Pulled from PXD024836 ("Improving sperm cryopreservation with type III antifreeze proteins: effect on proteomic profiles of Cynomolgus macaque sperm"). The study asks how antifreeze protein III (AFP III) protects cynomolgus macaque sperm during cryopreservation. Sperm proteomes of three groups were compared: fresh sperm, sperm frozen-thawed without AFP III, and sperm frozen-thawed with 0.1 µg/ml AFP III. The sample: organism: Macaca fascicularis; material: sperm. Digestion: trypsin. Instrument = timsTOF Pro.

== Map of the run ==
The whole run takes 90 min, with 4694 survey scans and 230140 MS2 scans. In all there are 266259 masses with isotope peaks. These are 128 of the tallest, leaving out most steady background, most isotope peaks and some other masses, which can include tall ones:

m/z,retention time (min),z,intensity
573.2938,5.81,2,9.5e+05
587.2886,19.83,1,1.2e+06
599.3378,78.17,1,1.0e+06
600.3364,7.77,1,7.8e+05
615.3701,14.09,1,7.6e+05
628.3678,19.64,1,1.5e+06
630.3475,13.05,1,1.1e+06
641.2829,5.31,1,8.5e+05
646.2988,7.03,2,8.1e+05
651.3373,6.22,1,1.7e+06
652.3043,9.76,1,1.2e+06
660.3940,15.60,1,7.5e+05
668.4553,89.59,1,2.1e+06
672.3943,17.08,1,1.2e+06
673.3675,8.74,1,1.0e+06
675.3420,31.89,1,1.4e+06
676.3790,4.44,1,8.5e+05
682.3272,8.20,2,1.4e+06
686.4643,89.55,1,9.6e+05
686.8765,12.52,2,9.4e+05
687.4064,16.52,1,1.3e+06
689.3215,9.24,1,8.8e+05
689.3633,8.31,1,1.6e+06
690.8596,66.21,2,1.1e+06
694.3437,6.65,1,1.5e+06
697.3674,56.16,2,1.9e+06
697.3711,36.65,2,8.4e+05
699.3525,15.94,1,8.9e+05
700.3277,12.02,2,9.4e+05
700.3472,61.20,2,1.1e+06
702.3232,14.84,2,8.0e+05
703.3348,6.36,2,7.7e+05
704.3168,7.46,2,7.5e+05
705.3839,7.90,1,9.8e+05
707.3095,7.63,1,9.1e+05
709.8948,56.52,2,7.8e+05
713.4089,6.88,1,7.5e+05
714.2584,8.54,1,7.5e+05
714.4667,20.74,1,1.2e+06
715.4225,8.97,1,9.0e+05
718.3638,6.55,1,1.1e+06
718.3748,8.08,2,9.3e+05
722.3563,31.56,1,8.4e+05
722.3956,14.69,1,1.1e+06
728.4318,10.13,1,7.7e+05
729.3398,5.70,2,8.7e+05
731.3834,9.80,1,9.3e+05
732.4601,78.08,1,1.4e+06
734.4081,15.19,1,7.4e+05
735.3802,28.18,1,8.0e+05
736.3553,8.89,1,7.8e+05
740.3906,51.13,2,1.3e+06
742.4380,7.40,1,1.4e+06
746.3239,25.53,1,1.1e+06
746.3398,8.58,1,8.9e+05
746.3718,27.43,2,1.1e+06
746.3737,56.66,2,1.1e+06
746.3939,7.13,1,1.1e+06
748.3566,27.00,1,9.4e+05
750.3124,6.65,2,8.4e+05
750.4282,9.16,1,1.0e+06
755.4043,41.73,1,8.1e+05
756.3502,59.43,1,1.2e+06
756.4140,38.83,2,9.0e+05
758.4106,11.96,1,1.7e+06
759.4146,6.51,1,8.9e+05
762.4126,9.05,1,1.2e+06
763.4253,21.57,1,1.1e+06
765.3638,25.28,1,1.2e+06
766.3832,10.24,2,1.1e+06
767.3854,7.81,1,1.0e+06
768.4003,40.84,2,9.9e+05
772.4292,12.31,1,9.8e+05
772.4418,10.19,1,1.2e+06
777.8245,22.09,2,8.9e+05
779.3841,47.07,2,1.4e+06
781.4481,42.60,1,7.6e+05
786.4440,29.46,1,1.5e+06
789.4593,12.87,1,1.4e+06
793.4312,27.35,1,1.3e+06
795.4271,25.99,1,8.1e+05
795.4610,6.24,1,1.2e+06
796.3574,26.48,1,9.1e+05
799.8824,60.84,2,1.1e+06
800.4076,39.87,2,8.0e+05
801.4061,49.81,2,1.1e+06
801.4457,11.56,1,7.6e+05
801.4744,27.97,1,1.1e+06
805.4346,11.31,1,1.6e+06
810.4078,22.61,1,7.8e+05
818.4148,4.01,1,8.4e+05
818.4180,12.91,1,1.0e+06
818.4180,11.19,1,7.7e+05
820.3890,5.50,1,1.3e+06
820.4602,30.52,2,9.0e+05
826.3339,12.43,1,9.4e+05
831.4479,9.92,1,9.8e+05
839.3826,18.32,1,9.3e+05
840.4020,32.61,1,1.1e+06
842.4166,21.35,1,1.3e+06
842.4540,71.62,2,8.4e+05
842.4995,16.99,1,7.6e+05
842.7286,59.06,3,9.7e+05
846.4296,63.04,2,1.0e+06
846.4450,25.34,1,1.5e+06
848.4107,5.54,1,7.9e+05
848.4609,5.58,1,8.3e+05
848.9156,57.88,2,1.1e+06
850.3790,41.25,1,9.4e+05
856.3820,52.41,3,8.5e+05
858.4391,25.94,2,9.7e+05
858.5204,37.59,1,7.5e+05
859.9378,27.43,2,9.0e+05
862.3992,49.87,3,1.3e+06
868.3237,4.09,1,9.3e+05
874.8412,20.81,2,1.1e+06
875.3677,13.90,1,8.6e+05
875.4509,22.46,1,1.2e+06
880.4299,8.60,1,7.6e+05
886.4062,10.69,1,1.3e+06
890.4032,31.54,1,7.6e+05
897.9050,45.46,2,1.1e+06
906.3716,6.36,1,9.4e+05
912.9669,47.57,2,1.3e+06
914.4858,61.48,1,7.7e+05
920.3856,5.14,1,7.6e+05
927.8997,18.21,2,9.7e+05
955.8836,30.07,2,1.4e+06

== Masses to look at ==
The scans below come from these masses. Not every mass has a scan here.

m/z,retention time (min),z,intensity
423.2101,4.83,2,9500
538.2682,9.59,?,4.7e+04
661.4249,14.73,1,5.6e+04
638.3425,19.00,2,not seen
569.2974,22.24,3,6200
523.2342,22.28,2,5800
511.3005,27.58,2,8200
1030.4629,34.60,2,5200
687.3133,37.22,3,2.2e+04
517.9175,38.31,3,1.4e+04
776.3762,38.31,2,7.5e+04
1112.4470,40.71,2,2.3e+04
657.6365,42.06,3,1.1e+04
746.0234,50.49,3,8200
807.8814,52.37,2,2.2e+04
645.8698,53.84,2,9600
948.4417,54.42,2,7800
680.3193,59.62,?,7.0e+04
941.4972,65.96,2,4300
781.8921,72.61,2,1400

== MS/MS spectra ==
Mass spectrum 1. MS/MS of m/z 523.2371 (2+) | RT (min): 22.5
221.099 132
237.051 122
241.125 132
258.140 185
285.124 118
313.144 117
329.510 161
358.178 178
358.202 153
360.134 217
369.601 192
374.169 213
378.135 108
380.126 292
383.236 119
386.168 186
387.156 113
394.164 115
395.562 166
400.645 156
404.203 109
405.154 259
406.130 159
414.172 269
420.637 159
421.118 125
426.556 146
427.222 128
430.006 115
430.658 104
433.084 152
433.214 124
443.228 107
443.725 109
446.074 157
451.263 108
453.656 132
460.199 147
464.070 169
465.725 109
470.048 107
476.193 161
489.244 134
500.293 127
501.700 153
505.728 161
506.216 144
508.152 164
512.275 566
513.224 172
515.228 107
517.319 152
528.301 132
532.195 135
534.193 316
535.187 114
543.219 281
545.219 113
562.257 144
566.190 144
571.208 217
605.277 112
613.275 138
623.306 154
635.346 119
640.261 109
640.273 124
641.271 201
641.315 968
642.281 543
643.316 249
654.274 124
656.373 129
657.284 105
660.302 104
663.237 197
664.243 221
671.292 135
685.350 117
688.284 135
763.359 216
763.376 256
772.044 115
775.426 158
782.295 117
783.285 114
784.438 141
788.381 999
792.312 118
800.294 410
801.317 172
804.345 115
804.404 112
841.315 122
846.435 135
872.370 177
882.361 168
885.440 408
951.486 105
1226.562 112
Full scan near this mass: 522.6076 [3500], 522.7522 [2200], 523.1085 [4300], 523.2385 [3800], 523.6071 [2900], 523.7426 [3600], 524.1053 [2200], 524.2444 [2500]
Peak assignments:
374.169,int PFE
383.236,y3
400.645,b6 2+
405.154,b3
443.228,y7 2+
443.725,y7 2+ isotope
512.275,y4
534.193,b4
623.306,y5-H2O
640.261,int PFEEH
641.315,y5
663.237,b5
782.295,b6-H2O
788.381,y6
800.294,b6
885.440,y7
Putative peptide: C[Carbamidomethyl]PFEEHVK
P(correct): 99%

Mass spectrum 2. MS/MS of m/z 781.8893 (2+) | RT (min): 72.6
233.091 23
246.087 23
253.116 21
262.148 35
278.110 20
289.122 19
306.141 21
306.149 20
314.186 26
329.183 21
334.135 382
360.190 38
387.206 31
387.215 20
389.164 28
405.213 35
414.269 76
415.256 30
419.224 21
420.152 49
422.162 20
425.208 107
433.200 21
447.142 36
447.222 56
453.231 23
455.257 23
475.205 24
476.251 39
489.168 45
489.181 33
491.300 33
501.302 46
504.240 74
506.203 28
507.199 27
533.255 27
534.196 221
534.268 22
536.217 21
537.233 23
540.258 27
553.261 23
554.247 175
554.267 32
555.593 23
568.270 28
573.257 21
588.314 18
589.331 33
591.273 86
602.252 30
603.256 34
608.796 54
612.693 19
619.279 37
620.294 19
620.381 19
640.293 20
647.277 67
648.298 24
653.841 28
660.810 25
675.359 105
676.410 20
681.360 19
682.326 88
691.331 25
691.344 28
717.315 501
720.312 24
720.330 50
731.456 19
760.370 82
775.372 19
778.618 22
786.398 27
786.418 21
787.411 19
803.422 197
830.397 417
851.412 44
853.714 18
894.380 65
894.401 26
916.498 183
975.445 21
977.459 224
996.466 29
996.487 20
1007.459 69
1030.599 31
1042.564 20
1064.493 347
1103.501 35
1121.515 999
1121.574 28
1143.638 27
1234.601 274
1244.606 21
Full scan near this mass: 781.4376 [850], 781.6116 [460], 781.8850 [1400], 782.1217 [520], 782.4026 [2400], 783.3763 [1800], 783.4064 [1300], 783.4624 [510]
Peak assignments:
329.183,y7-H2O 2+
414.269,y4
420.152,b3
501.302,y5
506.203,a4
534.196,b4
647.277,b5
653.841,y12 2+
675.359,y7
760.370,b6
786.398,y8-NH3
803.422,y8
916.498,y9
975.445,b8
1143.638,y11
Putative peptide: C[Pyro-carbamidomethyl]IYNLLQSSSPAVK
P(correct): 70%

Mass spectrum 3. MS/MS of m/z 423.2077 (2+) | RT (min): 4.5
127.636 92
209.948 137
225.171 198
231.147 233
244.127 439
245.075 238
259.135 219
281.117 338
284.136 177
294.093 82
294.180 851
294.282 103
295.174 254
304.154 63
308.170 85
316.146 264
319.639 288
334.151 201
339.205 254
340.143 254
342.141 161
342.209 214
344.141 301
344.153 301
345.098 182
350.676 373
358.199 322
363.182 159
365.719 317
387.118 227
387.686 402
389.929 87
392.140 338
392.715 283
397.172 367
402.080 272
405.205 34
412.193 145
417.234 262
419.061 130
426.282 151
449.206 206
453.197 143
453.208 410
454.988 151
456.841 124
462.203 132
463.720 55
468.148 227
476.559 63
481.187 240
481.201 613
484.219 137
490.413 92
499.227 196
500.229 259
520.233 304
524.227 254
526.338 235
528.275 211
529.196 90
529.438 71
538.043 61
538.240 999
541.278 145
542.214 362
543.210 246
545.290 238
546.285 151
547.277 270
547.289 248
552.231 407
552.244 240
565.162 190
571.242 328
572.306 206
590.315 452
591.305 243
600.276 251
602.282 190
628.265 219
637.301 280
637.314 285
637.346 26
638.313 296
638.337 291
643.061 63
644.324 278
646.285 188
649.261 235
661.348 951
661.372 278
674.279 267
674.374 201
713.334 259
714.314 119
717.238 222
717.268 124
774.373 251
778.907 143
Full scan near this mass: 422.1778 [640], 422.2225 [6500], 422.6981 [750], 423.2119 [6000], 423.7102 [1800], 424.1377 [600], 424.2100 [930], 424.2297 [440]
Peak assignments: no ion series assigned
Putative peptide: no reliable match

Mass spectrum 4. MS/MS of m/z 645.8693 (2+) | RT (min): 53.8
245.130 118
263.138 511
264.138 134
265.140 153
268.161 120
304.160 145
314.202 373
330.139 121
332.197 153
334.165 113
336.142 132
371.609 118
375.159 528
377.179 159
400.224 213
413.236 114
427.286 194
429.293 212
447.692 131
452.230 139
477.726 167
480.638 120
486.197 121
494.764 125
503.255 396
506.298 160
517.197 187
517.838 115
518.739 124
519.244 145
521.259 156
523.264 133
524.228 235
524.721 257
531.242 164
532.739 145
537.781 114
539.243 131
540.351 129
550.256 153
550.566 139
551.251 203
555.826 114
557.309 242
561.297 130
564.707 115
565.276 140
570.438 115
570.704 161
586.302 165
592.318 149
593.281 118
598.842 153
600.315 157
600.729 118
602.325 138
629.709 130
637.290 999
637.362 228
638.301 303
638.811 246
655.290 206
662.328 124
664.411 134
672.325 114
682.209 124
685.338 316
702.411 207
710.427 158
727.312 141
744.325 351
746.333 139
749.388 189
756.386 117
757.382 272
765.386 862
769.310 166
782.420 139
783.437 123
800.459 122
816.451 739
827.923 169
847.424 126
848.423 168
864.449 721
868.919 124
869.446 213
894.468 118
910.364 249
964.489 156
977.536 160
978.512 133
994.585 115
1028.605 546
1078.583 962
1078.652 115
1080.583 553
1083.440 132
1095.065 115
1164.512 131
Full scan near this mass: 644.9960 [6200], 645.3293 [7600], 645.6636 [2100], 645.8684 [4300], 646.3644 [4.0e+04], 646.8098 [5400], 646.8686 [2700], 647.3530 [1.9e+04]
Peak assignments:
263.138,y2
314.202,b3
377.179,y3
427.286,b4
503.255,int KPYN
506.298,b9-NH3 2+
637.290,y5
637.362,prec-NH3 2+
765.386,y6
847.424,y7-NH3
864.449,y7
977.536,y8
1028.605,b9
1078.583,y9
Putative peptide: LVTIVKPYNPF
P(correct): 99%

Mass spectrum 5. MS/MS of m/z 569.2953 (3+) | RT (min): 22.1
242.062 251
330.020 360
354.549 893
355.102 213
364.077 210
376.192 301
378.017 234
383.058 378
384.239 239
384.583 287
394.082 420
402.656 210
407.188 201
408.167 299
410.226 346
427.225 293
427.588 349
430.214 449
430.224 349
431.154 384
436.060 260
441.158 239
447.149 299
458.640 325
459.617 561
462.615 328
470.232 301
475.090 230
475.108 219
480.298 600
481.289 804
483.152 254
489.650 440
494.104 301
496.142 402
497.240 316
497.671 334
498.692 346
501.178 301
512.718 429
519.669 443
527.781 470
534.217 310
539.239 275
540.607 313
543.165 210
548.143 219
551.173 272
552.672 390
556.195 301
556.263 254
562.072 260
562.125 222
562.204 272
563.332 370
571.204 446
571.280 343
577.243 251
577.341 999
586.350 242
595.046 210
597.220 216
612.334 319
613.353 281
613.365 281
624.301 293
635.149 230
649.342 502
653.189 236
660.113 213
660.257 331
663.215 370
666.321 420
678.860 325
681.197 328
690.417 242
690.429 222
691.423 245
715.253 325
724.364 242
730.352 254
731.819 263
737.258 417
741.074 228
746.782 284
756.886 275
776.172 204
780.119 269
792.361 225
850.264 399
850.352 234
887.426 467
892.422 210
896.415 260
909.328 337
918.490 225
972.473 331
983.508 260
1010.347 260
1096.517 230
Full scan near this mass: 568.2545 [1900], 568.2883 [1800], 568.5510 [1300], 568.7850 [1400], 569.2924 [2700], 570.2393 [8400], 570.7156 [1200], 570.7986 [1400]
Peak assignments:
384.239,b3
480.298,y4
481.289,b4
577.341,y5
690.429,y6
724.364,b6
887.426,b7
Putative peptide: LNRPENYELPPVHK
P(correct): 40%

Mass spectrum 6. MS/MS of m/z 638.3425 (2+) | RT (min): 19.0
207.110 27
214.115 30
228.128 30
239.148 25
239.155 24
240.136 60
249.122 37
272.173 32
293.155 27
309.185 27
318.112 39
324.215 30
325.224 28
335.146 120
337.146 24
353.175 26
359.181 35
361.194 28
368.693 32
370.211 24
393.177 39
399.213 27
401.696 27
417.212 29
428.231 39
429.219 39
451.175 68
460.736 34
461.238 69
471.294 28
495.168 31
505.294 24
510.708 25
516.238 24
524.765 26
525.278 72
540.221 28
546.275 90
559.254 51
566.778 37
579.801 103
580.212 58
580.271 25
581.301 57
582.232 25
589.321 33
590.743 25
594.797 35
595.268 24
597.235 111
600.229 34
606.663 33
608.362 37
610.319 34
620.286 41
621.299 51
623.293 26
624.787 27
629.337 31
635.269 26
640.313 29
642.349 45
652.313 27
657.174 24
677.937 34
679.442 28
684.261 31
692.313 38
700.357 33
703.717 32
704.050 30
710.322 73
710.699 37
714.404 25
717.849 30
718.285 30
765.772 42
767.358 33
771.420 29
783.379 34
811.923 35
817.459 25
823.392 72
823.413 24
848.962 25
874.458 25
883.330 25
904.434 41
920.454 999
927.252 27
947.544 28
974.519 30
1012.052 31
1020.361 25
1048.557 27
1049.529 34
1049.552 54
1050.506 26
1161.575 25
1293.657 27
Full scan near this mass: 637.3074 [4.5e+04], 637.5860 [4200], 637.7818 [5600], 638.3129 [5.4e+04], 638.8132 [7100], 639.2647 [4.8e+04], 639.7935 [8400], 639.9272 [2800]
Peak assignments:
228.128,b2
335.146,y2
460.736,y7 2+
471.294,int PIIF
579.801,y9-H2O 2+
580.212,y4-NH3
597.235,y4
629.337,prec-H2O 2+
679.442,b6
692.313,y5-H2O
710.322,y5
823.413,y6
920.454,y7
1048.557,y8
Putative peptide: VQKPIIFDC[Carbamidomethyl]R
P(correct): 99%

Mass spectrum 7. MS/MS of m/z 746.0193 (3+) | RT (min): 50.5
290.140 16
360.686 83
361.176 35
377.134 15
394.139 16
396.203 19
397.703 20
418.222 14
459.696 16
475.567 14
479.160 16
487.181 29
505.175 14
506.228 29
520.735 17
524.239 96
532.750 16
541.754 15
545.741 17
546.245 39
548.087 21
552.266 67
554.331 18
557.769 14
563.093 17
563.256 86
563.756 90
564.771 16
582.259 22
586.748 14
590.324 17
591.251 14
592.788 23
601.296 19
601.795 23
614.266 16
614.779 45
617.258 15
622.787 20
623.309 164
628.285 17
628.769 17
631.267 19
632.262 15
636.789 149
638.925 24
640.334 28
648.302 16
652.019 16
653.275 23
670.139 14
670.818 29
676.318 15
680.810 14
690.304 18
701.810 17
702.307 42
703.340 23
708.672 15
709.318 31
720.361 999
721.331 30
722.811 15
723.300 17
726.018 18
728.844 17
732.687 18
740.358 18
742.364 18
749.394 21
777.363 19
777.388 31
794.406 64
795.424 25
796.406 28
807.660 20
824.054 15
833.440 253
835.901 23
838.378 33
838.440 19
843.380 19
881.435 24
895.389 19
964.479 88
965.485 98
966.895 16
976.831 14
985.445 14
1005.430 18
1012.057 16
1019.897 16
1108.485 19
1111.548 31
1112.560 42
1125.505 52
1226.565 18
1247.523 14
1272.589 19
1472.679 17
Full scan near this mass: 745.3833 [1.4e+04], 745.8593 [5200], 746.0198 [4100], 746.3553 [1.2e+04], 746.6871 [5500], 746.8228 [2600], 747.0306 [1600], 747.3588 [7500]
Peak assignments:
290.140,y2
360.686,y6 2+
394.139,int DFM
397.703,b7 2+
506.228,b5-H2O
524.239,b5
552.266,y4
563.256,b10 2+
563.756,b10 2+ isotope
623.309,b6
628.285,b11-NH3 2+
636.789,b11 2+
702.307,b12 2+
703.340,y6-NH3
720.361,y6
777.388,b7-NH3
794.406,b7
833.440,y7
881.435,b8
964.479,y8
965.485,y8 isotope
1108.485,b10-NH3
1111.548,y9
1112.560,y9 isotope
1125.505,b10
1226.565,y10
Putative peptide: AHESVVK[Carbamyl]SEDFMLPAYVDR
P(correct): 90%

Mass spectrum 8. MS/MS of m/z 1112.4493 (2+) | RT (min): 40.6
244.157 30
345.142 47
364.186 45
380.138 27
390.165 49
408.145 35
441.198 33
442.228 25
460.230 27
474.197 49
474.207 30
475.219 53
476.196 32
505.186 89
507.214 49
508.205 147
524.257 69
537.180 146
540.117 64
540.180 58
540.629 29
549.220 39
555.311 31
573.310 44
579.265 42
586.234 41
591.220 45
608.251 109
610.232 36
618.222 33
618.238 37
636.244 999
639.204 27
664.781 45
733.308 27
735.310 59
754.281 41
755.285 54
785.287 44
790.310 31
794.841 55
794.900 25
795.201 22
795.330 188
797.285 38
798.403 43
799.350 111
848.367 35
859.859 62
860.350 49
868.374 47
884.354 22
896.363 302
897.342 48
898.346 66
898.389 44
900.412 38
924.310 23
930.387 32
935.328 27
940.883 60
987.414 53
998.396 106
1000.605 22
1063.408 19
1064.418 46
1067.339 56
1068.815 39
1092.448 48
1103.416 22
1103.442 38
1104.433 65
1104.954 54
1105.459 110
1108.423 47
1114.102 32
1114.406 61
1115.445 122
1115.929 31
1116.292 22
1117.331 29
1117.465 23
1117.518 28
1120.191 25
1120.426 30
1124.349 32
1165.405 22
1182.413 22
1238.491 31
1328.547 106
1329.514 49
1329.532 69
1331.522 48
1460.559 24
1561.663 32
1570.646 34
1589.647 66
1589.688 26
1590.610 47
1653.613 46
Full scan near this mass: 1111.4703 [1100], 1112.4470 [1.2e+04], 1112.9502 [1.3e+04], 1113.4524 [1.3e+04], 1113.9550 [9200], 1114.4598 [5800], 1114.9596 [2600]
Peak assignments:
390.165,int YEP
507.214,b4
537.180,int EDYE
608.251,a5
618.238,b5-H2O
636.244,b5
664.781,y12 2+
733.308,b6
794.841,y14 2+
799.350,y7
868.374,a7
896.363,b7
930.387,y8
940.883,y16 2+
987.414,y9
998.396,y17 2+
1103.442,prec-H2O 2+
1328.547,y12
1570.646,y14-H2O
Putative peptide: VEDYEPYPDEGMGYGDYPK
P(correct): 99%

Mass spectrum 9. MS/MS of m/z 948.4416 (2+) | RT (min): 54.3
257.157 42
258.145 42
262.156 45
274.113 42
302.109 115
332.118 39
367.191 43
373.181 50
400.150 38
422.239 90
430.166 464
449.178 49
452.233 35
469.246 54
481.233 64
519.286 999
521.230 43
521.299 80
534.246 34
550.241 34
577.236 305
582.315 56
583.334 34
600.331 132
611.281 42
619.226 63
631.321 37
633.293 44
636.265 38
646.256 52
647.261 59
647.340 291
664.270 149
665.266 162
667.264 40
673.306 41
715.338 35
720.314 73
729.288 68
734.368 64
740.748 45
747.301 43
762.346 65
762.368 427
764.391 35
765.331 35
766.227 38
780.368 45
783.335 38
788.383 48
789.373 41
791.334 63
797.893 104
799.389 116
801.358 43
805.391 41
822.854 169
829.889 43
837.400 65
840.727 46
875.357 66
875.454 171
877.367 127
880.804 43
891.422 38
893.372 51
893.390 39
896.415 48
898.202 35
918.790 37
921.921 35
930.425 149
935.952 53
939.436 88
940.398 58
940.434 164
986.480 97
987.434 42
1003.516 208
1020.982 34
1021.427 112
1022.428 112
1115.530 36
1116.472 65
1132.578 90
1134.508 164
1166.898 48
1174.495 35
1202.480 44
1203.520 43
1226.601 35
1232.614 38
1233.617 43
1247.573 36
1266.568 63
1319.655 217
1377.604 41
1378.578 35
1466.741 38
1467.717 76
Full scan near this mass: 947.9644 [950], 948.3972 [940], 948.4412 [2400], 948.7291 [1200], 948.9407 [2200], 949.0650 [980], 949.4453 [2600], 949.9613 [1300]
Peak assignments:
257.157,y2-H2O
258.145,y2-NH3
274.113,a2
302.109,b2
373.181,int QPF
422.239,y3
430.166,b3
519.286,y4
577.236,b4
646.256,b5-H2O
647.340,y5
664.270,b5
747.301,b6-H2O
762.368,y6
765.331,b6
789.373,y13-NH3 2+
797.893,y13 2+
875.357,b7-H2O
875.454,y7
893.372,b7
939.436,prec-H2O 2+
986.480,y8-NH3
1003.516,y8
1021.427,b8
1022.428,b8 isotope
1134.508,b9
1232.614,y10
1233.617,y10 isotope
1319.655,y11
1377.604,b11
1466.741,y12
Putative peptide: DWQFSTQQIDQPFQK
P(correct): 99%

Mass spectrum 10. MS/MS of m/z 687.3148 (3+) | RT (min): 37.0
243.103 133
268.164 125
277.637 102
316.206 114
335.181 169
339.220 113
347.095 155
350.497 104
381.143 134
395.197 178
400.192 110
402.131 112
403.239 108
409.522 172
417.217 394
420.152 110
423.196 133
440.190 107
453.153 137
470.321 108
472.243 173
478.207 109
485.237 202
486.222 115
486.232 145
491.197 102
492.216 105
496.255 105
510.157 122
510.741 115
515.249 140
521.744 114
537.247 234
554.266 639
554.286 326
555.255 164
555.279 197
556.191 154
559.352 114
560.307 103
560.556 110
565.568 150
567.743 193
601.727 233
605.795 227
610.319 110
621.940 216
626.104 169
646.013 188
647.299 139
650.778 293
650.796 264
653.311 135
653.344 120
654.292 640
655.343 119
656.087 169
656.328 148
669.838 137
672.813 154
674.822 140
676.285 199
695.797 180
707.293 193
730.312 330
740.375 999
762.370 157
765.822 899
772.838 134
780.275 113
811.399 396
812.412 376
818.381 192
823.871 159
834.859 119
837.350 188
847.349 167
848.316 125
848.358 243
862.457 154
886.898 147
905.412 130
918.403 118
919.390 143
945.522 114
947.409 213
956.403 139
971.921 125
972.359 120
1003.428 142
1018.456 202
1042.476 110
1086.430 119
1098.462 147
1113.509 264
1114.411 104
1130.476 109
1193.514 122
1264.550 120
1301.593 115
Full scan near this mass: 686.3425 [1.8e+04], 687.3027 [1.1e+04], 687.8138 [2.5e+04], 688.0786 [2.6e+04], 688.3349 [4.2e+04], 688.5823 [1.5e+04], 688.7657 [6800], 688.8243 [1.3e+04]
Peak assignments:
268.164,int PGL
277.637,y5 2+
400.192,y4-NH3
417.217,y4
486.232,y9 2+
521.744,y10 2+
537.247,y5-NH3
554.286,y5
621.940,y18 3+
653.344,y6
654.292,y19 3+
730.312,y14 2+
740.375,y7
765.822,y15 2+
811.399,y8
818.381,b8
847.349,y16 2+
947.409,b9
971.921,y19-H2O 2+
1018.456,b10
1042.476,y10
1113.509,y11
Putative peptide: VPGLYAC[Carbamidomethyl]GEAAC[Carbamidomethyl]ASVHGANR
P(correct): 99%

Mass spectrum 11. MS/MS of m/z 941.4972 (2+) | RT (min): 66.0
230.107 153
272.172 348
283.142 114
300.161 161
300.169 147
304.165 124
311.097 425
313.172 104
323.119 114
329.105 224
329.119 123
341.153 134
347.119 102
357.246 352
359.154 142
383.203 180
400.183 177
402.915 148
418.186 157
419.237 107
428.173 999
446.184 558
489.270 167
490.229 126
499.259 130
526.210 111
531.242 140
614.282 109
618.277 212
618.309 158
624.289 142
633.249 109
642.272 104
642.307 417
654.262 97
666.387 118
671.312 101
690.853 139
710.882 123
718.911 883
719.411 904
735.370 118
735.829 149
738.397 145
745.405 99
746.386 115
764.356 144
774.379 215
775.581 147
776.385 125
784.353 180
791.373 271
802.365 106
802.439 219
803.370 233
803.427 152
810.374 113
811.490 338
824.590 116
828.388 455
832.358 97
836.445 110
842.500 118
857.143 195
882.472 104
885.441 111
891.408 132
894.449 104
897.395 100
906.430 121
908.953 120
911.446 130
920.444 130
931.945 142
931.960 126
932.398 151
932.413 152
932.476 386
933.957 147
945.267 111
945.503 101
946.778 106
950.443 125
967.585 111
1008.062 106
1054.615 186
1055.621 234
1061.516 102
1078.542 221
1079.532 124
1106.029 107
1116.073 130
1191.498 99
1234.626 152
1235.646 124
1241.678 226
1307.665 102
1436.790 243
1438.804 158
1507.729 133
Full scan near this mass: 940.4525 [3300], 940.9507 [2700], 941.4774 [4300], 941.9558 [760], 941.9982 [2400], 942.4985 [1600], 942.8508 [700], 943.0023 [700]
Peak assignments:
329.105,b4-H2O
347.119,b4
357.246,y3
383.203,int PVW
418.186,a5
428.173,b5-H2O
446.184,b5
624.289,b7-H2O
642.307,b7
718.911,y14 2+
719.411,y14 2+ isotope
810.374,b8-H2O
811.490,y8
828.388,b8
897.395,b9-H2O
967.585,y10
1054.615,y11
1055.621,y11 isotope
1507.729,b16-H2O
Putative peptide: GDSSVPVWSGVNIAGVPLK
P(correct): 90%

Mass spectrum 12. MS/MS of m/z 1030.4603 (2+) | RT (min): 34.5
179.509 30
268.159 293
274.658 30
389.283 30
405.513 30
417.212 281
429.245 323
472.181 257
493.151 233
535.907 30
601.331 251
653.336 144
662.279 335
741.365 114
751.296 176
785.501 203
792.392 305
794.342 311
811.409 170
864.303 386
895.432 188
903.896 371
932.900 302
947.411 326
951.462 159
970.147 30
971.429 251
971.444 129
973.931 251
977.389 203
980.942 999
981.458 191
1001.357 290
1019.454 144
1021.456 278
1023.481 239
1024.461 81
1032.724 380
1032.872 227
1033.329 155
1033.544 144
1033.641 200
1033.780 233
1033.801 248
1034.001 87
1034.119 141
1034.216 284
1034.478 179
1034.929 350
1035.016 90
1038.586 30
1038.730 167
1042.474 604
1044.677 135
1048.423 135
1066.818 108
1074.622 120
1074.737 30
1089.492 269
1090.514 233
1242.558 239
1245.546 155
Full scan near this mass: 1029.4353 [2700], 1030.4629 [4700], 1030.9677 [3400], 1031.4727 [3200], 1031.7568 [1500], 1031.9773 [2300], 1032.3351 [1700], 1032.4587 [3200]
The same neutral mass as scan 10, at another charge, but 2 min earlier. Shared peaks include scan 10's b9, y4, y6, y8 and y10.
Peak assignments:
417.212,y4
601.331,b6
653.336,y6
811.409,y8
903.896,y17 2+
947.411,b9
971.444,y9
980.942,y19 2+
1021.456,prec-H2O 2+
1024.461,y10-H2O
1042.474,y10
1089.492,b11
1242.558,y12
Putative peptide: VPGLYAC[Carbamidomethyl]GEAAC[Carbamidomethyl]ASVHGANR
P(correct): 75%

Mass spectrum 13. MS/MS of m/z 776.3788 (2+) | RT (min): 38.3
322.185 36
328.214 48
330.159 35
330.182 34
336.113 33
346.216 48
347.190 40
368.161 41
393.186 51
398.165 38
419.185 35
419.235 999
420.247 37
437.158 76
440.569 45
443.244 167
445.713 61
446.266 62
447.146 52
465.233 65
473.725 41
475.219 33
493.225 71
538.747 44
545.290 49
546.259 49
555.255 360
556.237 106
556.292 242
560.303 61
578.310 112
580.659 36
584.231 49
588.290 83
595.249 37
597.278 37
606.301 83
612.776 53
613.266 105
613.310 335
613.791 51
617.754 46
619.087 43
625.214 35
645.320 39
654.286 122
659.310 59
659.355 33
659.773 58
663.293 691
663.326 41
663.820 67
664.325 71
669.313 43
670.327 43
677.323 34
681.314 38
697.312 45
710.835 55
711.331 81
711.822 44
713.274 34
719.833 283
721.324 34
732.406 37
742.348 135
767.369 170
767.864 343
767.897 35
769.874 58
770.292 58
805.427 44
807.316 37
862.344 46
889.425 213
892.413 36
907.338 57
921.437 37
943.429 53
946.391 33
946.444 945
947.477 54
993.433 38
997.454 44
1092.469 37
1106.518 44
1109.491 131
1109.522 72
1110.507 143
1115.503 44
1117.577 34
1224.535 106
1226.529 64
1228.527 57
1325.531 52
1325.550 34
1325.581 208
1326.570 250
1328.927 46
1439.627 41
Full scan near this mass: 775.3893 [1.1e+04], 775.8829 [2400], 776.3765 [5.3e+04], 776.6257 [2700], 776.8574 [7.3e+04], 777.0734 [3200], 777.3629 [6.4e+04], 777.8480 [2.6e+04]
Peak assignments:
322.185,y2
328.214,b3
336.113,int DYG
419.235,y3
437.158,int TDYG
443.244,b4
473.725,y8 2+
493.225,int LTDY
546.259,y9-H2O 2+
555.255,y9 2+
556.292,y4
578.310,a5
588.290,b5-H2O
606.301,b5
612.776,y10 2+
613.310,y5
645.320,b6-H2O
654.286,y11-H2O 2+
663.293,y11 2+
663.326,b6
710.835,y12-H2O 2+
711.331,y12-NH3 2+
719.833,y12 2+
742.348,y6
767.369,prec-H2O 2+
767.864,prec-NH3 2+
889.425,y7
921.437,b8-H2O
946.444,y8
1092.469,y9-NH3
1109.522,y9
1115.503,b10-H2O
1224.535,y10
1325.581,y11
Putative peptide: ILTDYGFEGHPFR
P(correct): 99%

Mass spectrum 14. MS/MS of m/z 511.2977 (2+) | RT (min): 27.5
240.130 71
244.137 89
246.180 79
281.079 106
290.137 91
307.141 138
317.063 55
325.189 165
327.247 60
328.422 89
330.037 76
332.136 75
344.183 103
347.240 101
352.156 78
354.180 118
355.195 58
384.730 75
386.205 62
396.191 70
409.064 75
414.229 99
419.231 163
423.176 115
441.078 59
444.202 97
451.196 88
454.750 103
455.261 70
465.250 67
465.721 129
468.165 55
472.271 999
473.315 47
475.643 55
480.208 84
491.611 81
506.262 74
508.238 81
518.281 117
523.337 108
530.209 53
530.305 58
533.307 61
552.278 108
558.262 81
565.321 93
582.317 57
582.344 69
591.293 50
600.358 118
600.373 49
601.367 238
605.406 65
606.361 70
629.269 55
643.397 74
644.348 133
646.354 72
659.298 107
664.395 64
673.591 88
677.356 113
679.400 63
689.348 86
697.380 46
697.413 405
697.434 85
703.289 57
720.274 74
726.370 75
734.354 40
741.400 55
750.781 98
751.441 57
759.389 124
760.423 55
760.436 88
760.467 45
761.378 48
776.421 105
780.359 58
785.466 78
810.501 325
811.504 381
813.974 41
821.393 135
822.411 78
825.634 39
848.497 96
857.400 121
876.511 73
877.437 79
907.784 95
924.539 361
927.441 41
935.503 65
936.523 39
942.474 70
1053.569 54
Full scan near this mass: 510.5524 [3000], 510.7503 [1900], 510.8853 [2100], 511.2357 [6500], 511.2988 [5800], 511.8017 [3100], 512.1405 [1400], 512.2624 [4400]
Peak assignments:
246.180,y2
325.189,b3
355.195,int KPE
472.271,y4
533.307,b5-NH3
600.373,y5
679.400,y6-H2O
697.434,y6
759.389,b7-NH3
776.421,b7
810.501,y7
924.539,y8
Putative peptide: PNLPKPEVK
P(correct): 99%

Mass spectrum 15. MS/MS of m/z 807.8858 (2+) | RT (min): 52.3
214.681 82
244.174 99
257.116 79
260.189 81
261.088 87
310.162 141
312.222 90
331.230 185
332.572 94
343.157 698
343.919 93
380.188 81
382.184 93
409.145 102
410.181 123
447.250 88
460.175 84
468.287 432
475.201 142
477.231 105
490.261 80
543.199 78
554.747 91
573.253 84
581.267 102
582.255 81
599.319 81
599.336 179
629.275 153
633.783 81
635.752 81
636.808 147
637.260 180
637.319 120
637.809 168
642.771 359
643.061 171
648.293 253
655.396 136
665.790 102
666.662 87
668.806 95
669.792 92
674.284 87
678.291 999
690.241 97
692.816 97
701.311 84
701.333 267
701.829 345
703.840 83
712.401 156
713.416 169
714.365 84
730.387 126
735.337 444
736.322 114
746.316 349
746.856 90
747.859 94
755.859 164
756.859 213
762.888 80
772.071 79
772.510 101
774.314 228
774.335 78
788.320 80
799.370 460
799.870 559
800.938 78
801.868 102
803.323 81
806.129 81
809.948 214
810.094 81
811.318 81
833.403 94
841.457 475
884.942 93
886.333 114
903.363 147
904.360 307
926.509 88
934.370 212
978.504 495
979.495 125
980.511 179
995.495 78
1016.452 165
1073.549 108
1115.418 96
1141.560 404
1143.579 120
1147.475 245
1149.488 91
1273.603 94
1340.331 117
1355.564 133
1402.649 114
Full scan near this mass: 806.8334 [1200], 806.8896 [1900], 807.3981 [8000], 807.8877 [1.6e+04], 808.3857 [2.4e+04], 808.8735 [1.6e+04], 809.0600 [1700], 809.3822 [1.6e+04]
Peak assignments:
260.189,y2
331.230,y3
343.157,b3
380.188,int HEI
382.184,int IMH
468.287,y4
599.336,y5
636.808,y10 2+
637.260,b5
642.771,b10 2+
678.291,b11 2+
692.816,y11-NH3 2+
701.333,y11 2+
701.829,y11 2+ isotope
712.401,y6
746.316,a6
774.314,b6
799.370,prec-NH3 2+
799.870,prec-NH3 2+ isotope
841.457,y7
886.333,b7-NH3
903.363,b7
978.504,y8
1016.452,b8
1141.560,y9
1147.475,b9
1355.564,b11
Putative peptide: NVEMYHEIMHALK
P(correct): 99%

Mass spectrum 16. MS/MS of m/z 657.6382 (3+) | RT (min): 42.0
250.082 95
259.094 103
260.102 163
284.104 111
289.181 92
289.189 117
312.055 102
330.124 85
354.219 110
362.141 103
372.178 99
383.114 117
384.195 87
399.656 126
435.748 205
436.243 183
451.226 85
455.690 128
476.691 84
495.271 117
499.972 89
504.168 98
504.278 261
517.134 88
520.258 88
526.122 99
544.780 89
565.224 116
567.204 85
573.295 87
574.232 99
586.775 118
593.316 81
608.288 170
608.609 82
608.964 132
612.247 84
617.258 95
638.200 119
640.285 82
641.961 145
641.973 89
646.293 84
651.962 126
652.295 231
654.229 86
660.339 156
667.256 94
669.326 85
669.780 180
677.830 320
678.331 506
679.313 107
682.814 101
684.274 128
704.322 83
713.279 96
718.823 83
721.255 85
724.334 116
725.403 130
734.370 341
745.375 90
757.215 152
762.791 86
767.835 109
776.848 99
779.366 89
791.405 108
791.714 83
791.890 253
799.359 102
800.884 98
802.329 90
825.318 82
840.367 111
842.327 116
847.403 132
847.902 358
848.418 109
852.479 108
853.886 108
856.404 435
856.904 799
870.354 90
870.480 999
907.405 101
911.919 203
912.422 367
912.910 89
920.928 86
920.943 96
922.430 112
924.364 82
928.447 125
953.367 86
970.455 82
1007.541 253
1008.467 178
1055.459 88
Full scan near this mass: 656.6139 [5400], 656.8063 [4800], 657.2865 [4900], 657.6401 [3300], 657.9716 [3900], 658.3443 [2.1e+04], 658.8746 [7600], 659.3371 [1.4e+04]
Peak assignments:
260.102,b2
289.189,y3
330.124,int EEA
435.748,y8 2+
495.271,y9-H2O 2+
504.168,b4
504.278,y9 2+
617.258,b5
651.962,prec-NH3 3+
652.295,prec-NH3 3+ isotope
660.339,y6
669.326,y12-NH3 2+
677.830,y12 2+
678.331,y12 2+ isotope
704.322,b12-NH3 2+
734.370,y13 2+
791.890,y14 2+
847.403,y15-H2O 2+
847.902,y15-NH3 2+
852.479,y8-H2O
856.404,y15 2+
856.904,y15 2+ isotope
870.480,y8
911.919,y16-NH3 2+
912.422,y16-NH3 2+ isotope
912.910,b16 2+
1007.541,y9
Putative peptide: MQEDLESMHPLLEEAAK
P(correct): 99%

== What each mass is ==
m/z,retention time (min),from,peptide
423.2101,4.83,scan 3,not assigned
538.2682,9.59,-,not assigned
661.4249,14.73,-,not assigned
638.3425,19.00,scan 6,VQKPIIFDC[Carbamidomethyl]R
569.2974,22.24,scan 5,LNRPENYELPPVHK (only a guess)
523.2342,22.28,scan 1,C[Carbamidomethyl]PFEEHVK
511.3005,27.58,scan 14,PNLPKPEVK
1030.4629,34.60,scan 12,VPGLYAC[Carbamidomethyl]GEAAC[Carbamidomethyl]ASVHGANR (uncertain)
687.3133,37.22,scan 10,VPGLYAC[Carbamidomethyl]GEAAC[Carbamidomethyl]ASVHGANR
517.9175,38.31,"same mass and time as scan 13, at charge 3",ILTDYGFEGHPFR
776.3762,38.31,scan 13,ILTDYGFEGHPFR
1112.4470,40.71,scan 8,VEDYEPYPDEGMGYGDYPK
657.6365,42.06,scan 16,MQEDLESMHPLLEEAAK
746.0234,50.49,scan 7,AHESVVK[Carbamyl]SEDFMLPAYVDR
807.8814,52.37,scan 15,NVEMYHEIMHALK
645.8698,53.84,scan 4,LVTIVKPYNPF
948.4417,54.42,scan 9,DWQFSTQQIDQPFQK
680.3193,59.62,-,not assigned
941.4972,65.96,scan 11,GDSSVPVWSGVNIAGVPLK
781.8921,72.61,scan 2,C[Pyro-carbamidomethyl]IYNLLQSSSPAVK (uncertain)